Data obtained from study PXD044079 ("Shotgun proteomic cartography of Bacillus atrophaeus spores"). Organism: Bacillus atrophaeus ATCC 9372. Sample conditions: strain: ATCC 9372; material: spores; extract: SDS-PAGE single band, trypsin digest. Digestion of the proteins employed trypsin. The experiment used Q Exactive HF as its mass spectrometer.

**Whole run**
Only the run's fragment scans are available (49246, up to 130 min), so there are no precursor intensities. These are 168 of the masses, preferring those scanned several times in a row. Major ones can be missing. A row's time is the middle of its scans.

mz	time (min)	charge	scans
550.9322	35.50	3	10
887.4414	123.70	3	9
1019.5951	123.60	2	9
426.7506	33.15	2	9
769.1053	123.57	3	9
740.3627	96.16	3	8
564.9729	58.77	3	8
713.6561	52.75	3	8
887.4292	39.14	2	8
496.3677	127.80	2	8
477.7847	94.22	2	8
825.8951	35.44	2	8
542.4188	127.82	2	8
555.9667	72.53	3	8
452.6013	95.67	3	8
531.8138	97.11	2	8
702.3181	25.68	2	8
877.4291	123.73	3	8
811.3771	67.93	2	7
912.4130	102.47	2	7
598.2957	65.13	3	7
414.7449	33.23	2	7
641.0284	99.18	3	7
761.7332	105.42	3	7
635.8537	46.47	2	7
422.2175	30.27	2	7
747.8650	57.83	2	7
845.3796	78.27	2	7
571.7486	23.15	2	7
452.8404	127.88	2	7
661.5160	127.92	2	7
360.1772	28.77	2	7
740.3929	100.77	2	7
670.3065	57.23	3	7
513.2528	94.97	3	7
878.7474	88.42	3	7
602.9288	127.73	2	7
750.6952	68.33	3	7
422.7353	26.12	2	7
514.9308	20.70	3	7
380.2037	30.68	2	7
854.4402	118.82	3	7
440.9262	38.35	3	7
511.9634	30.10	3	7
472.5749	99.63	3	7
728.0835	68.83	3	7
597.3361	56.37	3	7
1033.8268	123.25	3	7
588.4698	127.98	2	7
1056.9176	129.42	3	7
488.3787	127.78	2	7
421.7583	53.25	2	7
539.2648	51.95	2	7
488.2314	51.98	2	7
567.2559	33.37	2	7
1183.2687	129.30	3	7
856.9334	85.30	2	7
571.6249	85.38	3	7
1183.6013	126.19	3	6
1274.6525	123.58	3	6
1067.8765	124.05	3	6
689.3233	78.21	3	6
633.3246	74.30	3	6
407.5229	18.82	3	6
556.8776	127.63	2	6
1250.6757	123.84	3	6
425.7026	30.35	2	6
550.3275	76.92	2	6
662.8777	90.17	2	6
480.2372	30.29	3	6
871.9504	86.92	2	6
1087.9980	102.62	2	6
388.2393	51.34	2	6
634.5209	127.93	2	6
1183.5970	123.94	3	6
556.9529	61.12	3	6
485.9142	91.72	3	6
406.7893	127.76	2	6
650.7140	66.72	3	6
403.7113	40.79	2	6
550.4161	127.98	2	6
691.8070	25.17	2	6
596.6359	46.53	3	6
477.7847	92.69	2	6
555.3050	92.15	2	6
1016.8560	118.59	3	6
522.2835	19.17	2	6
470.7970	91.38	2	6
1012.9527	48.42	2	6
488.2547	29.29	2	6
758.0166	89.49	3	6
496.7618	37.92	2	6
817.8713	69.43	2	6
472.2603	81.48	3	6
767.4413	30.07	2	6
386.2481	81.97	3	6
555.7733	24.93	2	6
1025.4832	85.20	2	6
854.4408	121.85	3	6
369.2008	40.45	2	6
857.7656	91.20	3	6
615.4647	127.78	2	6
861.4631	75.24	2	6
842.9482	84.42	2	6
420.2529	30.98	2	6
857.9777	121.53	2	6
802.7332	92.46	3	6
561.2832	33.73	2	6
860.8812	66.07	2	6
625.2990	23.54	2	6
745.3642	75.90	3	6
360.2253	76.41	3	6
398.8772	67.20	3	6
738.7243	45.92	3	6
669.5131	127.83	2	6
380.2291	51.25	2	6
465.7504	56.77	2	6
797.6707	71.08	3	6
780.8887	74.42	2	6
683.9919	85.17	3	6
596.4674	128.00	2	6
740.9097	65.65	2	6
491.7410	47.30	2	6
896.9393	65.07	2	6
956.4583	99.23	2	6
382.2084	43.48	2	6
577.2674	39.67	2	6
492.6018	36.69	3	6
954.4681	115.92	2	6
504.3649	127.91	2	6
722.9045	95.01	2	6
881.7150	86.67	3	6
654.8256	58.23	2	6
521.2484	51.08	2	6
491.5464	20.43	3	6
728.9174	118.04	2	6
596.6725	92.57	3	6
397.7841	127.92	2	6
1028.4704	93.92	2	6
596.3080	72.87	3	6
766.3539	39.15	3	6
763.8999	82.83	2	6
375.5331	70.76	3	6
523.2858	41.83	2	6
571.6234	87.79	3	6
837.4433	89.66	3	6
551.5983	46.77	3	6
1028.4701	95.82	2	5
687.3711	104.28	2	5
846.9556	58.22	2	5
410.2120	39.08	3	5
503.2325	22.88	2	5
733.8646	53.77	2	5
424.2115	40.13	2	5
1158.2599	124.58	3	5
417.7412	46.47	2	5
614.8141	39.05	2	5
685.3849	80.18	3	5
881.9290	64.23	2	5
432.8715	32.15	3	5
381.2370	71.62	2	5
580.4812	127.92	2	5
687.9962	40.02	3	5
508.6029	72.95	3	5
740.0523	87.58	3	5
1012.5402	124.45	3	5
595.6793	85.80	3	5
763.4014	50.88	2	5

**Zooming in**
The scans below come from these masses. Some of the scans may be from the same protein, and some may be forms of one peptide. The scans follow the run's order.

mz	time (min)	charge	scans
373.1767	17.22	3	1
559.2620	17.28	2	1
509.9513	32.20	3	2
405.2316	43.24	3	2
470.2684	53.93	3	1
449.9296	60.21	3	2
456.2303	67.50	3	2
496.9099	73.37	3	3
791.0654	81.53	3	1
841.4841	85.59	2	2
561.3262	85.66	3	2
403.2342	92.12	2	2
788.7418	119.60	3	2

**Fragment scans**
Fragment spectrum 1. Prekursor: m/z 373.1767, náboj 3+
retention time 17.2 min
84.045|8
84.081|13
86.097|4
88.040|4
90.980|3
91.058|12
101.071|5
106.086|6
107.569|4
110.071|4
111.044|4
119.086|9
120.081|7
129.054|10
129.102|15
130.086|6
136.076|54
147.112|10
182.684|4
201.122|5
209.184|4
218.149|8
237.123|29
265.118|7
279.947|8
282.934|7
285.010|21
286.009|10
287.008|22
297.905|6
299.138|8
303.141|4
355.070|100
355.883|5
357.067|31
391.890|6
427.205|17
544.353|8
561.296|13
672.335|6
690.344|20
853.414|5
Plausible peptides: {"TYYEEREK": "confident, 99%"}
Ion assignments: 84.045 -> imm(E-H2O), 84.081 -> imm(K-NH3), 129.102 -> y1-H2O, 130.086 -> y1-NH3, 136.076 -> imm(Y), 147.112 -> y1, 237.123 -> a2, 265.118 -> b2, 427.205 -> y6^2, 561.296 -> y4, 672.335 -> y5-H2O, 690.344 -> y5

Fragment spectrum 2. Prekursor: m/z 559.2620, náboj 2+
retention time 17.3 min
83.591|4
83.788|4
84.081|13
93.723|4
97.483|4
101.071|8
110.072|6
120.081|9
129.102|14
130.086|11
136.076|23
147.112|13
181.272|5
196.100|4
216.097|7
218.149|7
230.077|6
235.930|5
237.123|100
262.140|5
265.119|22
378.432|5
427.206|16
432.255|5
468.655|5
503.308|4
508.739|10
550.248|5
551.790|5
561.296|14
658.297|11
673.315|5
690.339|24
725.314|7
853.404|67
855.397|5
The same neutral mass as scan 1, at another charge and at about the same time. Recurring here: scan 1's b2, y1, y4, y5 and y6^2.
Plausible peptides: {"TYYEEREK": "confident, 99%"}
Ion assignments: 84.081 -> imm(K-NH3), 129.102 -> y1-H2O, 130.086 -> y1-NH3, 136.076 -> imm(Y), 147.112 -> y1, 237.123 -> a2, 265.119 -> b2, 427.206 -> y6^2, 432.255 -> y3, 508.739 -> y7^2, 550.248 -> parent-H2O^2, 561.296 -> y4, 673.315 -> y5-NH3, 690.339 -> y5, 853.404 -> y6

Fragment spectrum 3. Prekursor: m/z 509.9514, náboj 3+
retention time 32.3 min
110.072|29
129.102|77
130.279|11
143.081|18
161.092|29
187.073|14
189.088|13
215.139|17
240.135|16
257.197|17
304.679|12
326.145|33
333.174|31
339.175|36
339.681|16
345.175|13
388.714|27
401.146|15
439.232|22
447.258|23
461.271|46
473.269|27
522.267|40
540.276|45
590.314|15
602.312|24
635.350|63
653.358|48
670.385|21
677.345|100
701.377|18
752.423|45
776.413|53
Plausible peptides: {"TSHITIVVSEKKEG": "confident, 99%"}
Ion assignments: 110.072 -> imm(H), 161.092 -> a2, 187.073 -> y2-H2O, 189.088 -> b2, 215.139 -> int. IT, 257.197 -> int. KK, 326.145 -> b3, 333.174 -> y3, 339.175 -> y6^2, 345.175 -> int. SEK, 388.714 -> y7^2, 439.232 -> b4, 447.258 -> y12^3, 461.271 -> y4, 473.269 -> int. SEKK, 522.267 -> b5-H2O, 540.276 -> b5, 590.314 -> y5, 635.350 -> b6-H2O, 653.358 -> b6, 670.385 -> y12^2, 677.345 -> y6, 752.423 -> b7, 776.413 -> y7

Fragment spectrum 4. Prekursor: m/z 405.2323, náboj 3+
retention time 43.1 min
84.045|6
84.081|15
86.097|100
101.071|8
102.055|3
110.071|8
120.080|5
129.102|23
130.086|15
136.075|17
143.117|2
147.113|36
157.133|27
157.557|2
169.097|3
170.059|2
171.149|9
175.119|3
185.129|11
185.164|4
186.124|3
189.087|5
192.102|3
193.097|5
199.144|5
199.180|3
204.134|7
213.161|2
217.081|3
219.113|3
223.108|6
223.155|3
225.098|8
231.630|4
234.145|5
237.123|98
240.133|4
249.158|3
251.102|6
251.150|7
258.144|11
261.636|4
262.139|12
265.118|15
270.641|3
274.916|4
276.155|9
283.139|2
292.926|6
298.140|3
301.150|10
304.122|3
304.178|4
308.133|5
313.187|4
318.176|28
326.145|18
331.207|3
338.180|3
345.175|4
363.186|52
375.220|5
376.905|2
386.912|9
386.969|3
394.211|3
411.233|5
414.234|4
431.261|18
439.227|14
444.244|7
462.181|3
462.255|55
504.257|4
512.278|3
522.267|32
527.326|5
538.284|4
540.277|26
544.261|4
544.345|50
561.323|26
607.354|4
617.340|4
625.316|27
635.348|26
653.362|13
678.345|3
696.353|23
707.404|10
Against scan 3, the neutral mass is about 314.16 Da lighter. Shared peaks include scan 3's b2, b3, b4, b5 and b6. Shifted by that mass, divided by the ion's charge: that scan's y4 to 147.113 (y1 here), y5 to 276.155 (y2 here), y6 to 363.186 (y3 here), y7 to 462.255 (y4 here), y7^2 to 231.630 (y4^2 here).
Plausible peptides: {"TSHITIVVSEK": "confident, 99%"}
Ion assignments: 84.045 -> imm(E-H2O), 84.081 -> imm(K-NH3), 86.097 -> imm(L/I), 102.055 -> imm(E), 110.071 -> imm(H), 129.102 -> y1-H2O, 130.086 -> y1-NH3, 147.113 -> y1, 171.149 -> int. VV-CO, 185.164 -> int. IV-CO, 189.087 -> b2, 199.144 -> int. VV, 213.161 -> int. IV, 217.081 -> int. SE, 223.155 -> int. HI-CO, 225.098 -> int. SH, 231.630 -> y4^2, 251.150 -> int. HI, 258.144 -> y2-H2O, 261.636 -> b5-H2O^2, 270.641 -> b5^2, 276.155 -> y2, 308.133 -> b3-H2O, 318.176 -> b6-H2O^2, 326.145 -> b3, 338.180 -> int. SHI, 345.175 -> y3-H2O, 363.186 -> y3, 411.233 -> a4, 439.227 -> b4, 444.244 -> y4-H2O, 462.255 -> y4, 512.278 -> a5, 522.267 -> b5-H2O, 540.277 -> b5, 561.323 -> y5, 635.348 -> b6-H2O, 653.362 -> b6

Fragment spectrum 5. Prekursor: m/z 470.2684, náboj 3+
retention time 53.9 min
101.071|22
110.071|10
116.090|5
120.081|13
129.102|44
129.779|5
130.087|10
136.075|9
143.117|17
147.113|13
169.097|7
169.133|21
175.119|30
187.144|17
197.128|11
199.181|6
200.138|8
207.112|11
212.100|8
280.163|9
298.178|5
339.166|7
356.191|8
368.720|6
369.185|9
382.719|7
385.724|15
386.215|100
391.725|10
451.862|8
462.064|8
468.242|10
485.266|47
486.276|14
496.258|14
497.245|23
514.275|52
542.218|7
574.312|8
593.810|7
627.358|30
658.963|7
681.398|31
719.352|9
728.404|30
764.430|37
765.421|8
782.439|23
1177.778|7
Plausible peptides: {"KNELPVTIQPNR": "confident, 99%"}
Ion assignments: 101.071 -> imm(Q), 169.133 -> int. PV-CO, 175.119 -> y1, 197.128 -> int. PV, 280.163 -> int. PVT-H2O, 298.178 -> int. PVT, 356.191 -> y6-NH3^2, 369.185 -> y3-NH3, 382.719 -> b7-H2O^2, 386.215 -> y3, 391.725 -> b7^2, 468.242 -> b4-NH3, 485.266 -> b4, 497.245 -> y4-NH3, 514.275 -> y4, 627.358 -> y5, 681.398 -> b6, 728.404 -> y6, 764.430 -> b7-H2O, 765.421 -> b7-NH3, 782.439 -> b7

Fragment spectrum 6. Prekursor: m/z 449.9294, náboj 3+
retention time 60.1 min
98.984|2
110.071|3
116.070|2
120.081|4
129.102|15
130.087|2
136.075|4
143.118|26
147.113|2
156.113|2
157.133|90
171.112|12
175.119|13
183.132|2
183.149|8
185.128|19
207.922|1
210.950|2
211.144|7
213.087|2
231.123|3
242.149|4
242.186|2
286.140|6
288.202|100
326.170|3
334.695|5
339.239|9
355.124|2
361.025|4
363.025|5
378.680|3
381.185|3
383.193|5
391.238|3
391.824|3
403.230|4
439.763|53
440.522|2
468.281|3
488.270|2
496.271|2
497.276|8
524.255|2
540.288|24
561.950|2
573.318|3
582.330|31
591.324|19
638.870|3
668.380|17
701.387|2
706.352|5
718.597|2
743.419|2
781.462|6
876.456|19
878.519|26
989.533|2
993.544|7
Plausible peptides: {"ALGIDPLKHDIR": "confident, 99%"}
Ion assignments: 110.071 -> imm(H), 143.118 -> int. LG-CO, 157.133 -> a2, 171.112 -> int. LG, 175.119 -> y1, 183.149 -> int. PL-CO, 185.128 -> b2, 211.144 -> int. PL, 213.087 -> int. DP, 242.149 -> b3, 242.186 -> int. LK, 286.140 -> int. GID, 288.202 -> y2, 326.170 -> int. IDP, 334.695 -> y5^2, 339.239 -> int. PLK, 381.185 -> int. KHD, 383.193 -> int. GIDP, 391.238 -> y6^2, 403.230 -> y3, 439.763 -> y7^2, 488.270 -> y8-H2O^2, 497.276 -> y8^2, 540.288 -> y4, 573.318 -> y10-H2O^2, 582.330 -> y10^2, 591.324 -> int. PLKHD, 638.870 -> y11^2, 668.380 -> y5, 781.462 -> y6, 878.519 -> y7, 993.544 -> y8

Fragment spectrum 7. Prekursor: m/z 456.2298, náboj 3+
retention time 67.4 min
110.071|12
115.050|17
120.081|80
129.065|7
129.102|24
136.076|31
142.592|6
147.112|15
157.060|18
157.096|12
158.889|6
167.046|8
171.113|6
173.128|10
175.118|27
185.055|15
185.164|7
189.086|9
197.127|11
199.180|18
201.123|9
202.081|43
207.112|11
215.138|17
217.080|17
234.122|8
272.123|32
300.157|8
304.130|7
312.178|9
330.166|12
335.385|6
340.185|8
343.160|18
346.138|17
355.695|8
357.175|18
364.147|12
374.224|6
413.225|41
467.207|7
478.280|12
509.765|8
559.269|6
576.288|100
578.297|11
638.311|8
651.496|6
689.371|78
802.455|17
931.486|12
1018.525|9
Plausible peptides: {"SNFSEIIYTHR": "confident, 99%"}
Ion assignments: 110.071 -> imm(H), 120.081 -> imm(F), 136.076 -> imm(Y), 175.118 -> y1, 185.055 -> b2-NH3, 189.086 -> int. SE-CO, 202.081 -> b2, 217.080 -> int. SE, 312.178 -> y2, 330.166 -> int. SEI, 346.138 -> int. FSE-H2O, 364.147 -> int. FSE, 413.225 -> y3, 509.765 -> y8^2, 576.288 -> y4, 689.371 -> y5, 802.455 -> y6, 931.486 -> y7, 1018.525 -> y8

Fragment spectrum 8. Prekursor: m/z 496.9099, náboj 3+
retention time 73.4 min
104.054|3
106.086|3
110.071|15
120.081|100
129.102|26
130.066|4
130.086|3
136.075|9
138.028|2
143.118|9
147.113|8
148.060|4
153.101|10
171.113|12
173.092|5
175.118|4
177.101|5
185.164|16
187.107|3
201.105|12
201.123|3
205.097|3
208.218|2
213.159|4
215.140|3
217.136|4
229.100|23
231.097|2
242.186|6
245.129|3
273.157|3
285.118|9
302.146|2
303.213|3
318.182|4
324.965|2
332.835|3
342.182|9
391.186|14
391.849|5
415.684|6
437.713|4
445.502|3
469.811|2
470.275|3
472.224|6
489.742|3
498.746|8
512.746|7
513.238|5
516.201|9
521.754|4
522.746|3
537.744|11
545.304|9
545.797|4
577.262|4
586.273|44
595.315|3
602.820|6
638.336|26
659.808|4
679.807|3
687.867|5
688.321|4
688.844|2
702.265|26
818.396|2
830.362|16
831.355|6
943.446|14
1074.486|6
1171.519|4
Plausible peptides: {"LGFPMLKGEGSSHE": "confident, 99%"}
Ion assignments: 104.054 -> imm(M), 110.071 -> imm(H), 120.081 -> imm(F), 143.118 -> a2, 148.060 -> y1, 153.101 -> b2-H2O, 171.113 -> b2, 177.101 -> int. GF-CO, 201.105 -> int. PM-CO, 205.097 -> int. GF, 229.100 -> int. PM, 242.186 -> int. LK, 245.129 -> int. FP, 285.118 -> y2, 318.182 -> b3, 342.182 -> int. PML, 391.186 -> y11^3, 415.684 -> y8^2, 470.275 -> int. PMLK, 472.224 -> y9^2, 516.201 -> y5, 537.744 -> y10^2, 577.262 -> y11-H2O^2, 586.273 -> y11^2, 659.808 -> y12^2, 679.807 -> y13-NH3^2, 688.321 -> y13^2, 702.265 -> y7, 830.362 -> y8, 943.446 -> y9, 1074.486 -> y10

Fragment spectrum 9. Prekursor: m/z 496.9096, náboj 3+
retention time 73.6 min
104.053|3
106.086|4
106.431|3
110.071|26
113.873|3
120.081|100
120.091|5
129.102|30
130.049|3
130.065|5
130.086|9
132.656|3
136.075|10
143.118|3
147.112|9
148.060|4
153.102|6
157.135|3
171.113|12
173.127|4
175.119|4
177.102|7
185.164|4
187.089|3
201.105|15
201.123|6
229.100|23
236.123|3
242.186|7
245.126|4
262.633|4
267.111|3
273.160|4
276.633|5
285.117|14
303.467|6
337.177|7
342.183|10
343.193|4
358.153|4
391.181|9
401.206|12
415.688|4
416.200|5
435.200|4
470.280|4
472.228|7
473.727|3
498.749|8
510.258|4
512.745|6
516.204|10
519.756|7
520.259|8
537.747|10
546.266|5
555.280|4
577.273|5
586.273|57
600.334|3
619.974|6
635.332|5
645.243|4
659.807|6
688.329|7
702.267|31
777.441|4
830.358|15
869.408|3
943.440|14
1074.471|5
Same precursor as scan 8 and at about the same time. The peaks in common include scan 8's y9, y9^2, y10, y10^2, y11^2, y11^3, y12^2 and y13^2.
Plausible peptides: {"LGFPMLKGEGSSHE": "confident, 99%"}
Ion assignments: 104.053 -> imm(M), 110.071 -> imm(H), 120.081 -> imm(F), 130.049 -> y1-H2O, 143.118 -> a2, 148.060 -> y1, 153.102 -> b2-H2O, 171.113 -> b2, 201.105 -> int. PM-CO, 229.100 -> int. PM, 242.186 -> int. LK, 245.126 -> int. FP, 267.111 -> y2-H2O, 285.117 -> y2, 342.183 -> int. PML, 391.181 -> y11^3, 415.688 -> y8^2, 470.280 -> int. PMLK, 472.228 -> y9^2, 516.204 -> y5, 537.747 -> y10^2, 546.266 -> b5, 577.273 -> y11-H2O^2, 586.273 -> y11^2, 645.243 -> y6, 659.807 -> y12^2, 688.329 -> y13^2, 702.267 -> y7, 830.358 -> y8, 943.440 -> y9, 1074.471 -> y10

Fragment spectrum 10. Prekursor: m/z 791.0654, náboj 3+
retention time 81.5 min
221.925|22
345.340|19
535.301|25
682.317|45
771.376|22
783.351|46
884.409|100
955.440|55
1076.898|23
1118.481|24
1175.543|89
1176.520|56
Plausible peptides: {"DKEDKGTPIIVGYATTSGFSER": "tentative, 60%"}
Ion assignments: 682.317 -> y6, 783.351 -> y7, 884.409 -> y8, 955.440 -> y9, 1175.543 -> y11

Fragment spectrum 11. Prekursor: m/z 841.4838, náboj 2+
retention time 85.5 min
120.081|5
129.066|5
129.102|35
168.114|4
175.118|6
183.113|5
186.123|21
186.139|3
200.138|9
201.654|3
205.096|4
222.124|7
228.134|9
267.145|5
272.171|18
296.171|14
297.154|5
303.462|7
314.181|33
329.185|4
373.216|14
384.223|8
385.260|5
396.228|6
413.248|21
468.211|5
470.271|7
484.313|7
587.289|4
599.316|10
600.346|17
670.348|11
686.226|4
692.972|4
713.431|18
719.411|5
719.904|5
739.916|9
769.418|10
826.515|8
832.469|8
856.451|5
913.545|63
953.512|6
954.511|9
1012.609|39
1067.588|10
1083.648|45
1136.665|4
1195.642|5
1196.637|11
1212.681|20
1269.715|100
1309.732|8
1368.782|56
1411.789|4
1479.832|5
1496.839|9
Plausible peptides: {"GKQVGEAVSILNLTPR": "confident, 99%"}
Ion assignments: 168.114 -> b2-H2O, 175.118 -> y1, 186.123 -> b2, 200.138 -> int. QV-CO, 228.134 -> int. QV, 272.171 -> y2, 296.171 -> b3-H2O, 297.154 -> b3-NH3, 314.181 -> b3, 373.216 -> y3, 396.228 -> b4-NH3, 413.248 -> b4, 470.271 -> b5, 599.316 -> b6, 600.346 -> y5, 670.348 -> b7, 713.431 -> y6, 739.916 -> y14-H2O^2, 769.418 -> b8, 826.515 -> y7, 832.469 -> parent-H2O^2, 856.451 -> b9, 913.545 -> y8, 1012.609 -> y9, 1083.648 -> y10, 1212.681 -> y11, 1269.715 -> y12, 1309.732 -> b13, 1368.782 -> y13, 1496.839 -> y14

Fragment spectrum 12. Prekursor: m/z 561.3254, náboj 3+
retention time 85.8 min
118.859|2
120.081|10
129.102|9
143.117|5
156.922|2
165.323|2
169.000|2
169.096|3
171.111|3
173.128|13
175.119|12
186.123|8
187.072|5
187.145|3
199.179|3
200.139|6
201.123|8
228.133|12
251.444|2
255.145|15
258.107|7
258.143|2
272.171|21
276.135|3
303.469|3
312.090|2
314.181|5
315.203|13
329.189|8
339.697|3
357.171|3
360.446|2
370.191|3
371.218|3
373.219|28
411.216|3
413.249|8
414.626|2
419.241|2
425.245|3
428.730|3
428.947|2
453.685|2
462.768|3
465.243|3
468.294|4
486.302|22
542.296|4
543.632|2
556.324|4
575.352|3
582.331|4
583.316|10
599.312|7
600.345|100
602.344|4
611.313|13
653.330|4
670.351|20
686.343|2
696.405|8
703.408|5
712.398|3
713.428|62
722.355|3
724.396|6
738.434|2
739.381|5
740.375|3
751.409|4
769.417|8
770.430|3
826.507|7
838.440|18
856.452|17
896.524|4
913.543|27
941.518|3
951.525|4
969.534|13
Same neutral mass as scan 11, at another charge and at about the same time. Recurring here: that scan's b9, y1, y2, y3, y5, y6, y7 and y8.
Plausible peptides: {"GKQVGEAVSILNLTPR": "confident, 99%"}
Ion assignments: 143.117 -> int. AV-CO, 169.096 -> b2-NH3, 171.111 -> int. AV, 173.128 -> int. SI-CO, 175.119 -> y1, 186.123 -> b2, 187.072 -> int. GE, 200.139 -> int. QV-CO, 201.123 -> int. SI, 228.133 -> int. QV, 255.145 -> y2-NH3, 258.107 -> int. GEA, 258.143 -> int. AVS, 272.171 -> y2, 314.181 -> b3, 373.219 -> y3, 413.249 -> b4, 428.730 -> b9^2, 468.294 -> y4-H2O, 486.302 -> y4, 582.331 -> y5-H2O, 583.316 -> y5-NH3, 599.312 -> b6, 600.345 -> y5, 653.330 -> b7-NH3, 670.351 -> b7, 696.405 -> y6-NH3, 713.428 -> y6, 751.409 -> b8-H2O, 769.417 -> b8, 826.507 -> y7, 838.440 -> b9-H2O, 856.452 -> b9, 896.524 -> y8-NH3, 913.543 -> y8, 951.525 -> b10-H2O, 969.534 -> b10

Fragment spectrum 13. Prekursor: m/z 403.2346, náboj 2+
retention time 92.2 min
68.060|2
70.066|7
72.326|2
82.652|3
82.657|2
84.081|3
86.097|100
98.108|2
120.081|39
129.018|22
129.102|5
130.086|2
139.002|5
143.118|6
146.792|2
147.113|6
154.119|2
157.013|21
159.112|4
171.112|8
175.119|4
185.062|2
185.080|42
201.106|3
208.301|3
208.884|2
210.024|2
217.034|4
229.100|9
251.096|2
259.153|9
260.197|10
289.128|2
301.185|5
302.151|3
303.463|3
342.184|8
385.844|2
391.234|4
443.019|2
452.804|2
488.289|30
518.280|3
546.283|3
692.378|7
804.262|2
Against scan 8, this peptide measures about 683.25 Da lighter. The peaks in common include scan 8's b2. Moved by the same mass: that scan's y8 to 147.113 (y1 here), y9 to 260.197 (y2 here), y10 to 391.234 (y3 here).
Plausible peptides: {"LGFPMLK": "confident, 99%"}
Ion assignments: 70.066 -> imm(P), 84.081 -> imm(K-NH3), 86.097 -> imm(L/I), 120.081 -> imm(F), 129.102 -> y1-H2O, 130.086 -> y1-NH3, 143.118 -> a2, 147.113 -> y1, 171.112 -> b2, 201.106 -> int. PM-CO, 229.100 -> int. PM, 260.197 -> y2, 302.151 -> int. GFP, 342.184 -> int. PML, 391.234 -> y3, 488.289 -> y4, 692.378 -> y6

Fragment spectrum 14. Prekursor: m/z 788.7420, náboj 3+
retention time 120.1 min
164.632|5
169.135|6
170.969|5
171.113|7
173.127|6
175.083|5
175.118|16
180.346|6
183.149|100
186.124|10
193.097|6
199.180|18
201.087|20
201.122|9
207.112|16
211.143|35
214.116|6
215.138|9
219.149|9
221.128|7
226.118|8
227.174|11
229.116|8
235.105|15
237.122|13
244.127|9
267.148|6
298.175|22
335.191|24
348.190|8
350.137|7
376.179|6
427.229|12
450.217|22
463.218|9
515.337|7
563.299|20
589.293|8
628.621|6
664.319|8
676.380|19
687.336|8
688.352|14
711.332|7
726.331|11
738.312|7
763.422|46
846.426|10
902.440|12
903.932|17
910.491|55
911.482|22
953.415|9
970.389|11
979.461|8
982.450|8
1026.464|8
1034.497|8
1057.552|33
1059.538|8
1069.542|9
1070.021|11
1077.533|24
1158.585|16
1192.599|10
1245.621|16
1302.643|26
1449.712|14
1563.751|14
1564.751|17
Plausible peptides: {"PISFLDKNFGSTFFSLLDSTK": "confident, 99%"}
Ion assignments: 173.127 -> int. IS-CO, 183.149 -> a2, 199.180 -> int. LL-CO, 201.122 -> int. IS, 207.112 -> int. SF-CO, 211.143 -> b2, 227.174 -> int. LL, 229.116 -> int. LD, 235.105 -> int. SF, 244.127 -> int. DK, 298.175 -> b3, 335.191 -> y3, 348.190 -> int. ISF, 427.229 -> b4-H2O, 450.217 -> y4, 463.218 -> int. SFLD, 563.299 -> y5, 676.380 -> y6, 763.422 -> y7, 846.426 -> y15^2, 903.932 -> y16^2, 910.491 -> y8, 1057.552 -> y9, 1077.533 -> y19^2, 1158.585 -> y10, 1245.621 -> y11, 1302.643 -> y12, 1449.712 -> y13, 1563.751 -> y14, 1564.751 -> y14 iso1

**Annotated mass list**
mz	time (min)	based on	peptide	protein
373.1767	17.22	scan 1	TYYEEREK	glyQ
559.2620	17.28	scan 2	TYYEEREK	glyQ
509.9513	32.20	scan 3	TSHITIVVSEKKEG	rplV
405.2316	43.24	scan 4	TSHITIVVSEK	rplV
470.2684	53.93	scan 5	KNELPVTIQPNR	PLD phosphodiesterase domain-containing protein (A0ABM5M324)
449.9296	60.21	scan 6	ALGIDPLKHDIR	glyQ
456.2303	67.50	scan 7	SNFSEIIYTHR	PLD phosphodiesterase domain-containing protein (A0ABM5M324)
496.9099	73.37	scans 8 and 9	LGFPMLKGEGSSHE	glyQ
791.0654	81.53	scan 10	DKEDKGTPIIVGYATTSGFSER (uncertain)	PLD phosphodiesterase domain-containing protein (A0ABM5M324), if the peptide is right
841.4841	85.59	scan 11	GKQVGEAVSILNLTPR	rplV
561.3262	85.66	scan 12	GKQVGEAVSILNLTPR	rplV
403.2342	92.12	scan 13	LGFPMLK	glyQ
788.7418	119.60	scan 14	PISFLDKNFGSTFFSLLDSTK	PLD phosphodiesterase domain-containing protein (A0ABM5M324)

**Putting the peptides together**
- Scans 1, 2, 6, 8, 9 and 13: 4 peptides of Glycine--tRNA ligase alpha subunit (glyQ, A0ABM5LYU9). These scans cover residues 98-109 and 274-295 of its 295 residues.
- Scans 3, 4, 11 and 12: 3 peptides of Large ribosomal subunit protein uL22 (rplV, A0ABM5M3M4). These scans cover residues 26-41 and 100-113 of its 113 residues.
- Scans 5, 7 and 14: 3 peptides of PLD phosphodiesterase domain-containing protein (BATR1942_18105, A0ABM5M324). These scans cover residues 2-22, 181-192 and 364-374 of its 405 residues. Scan 10 may belong here too.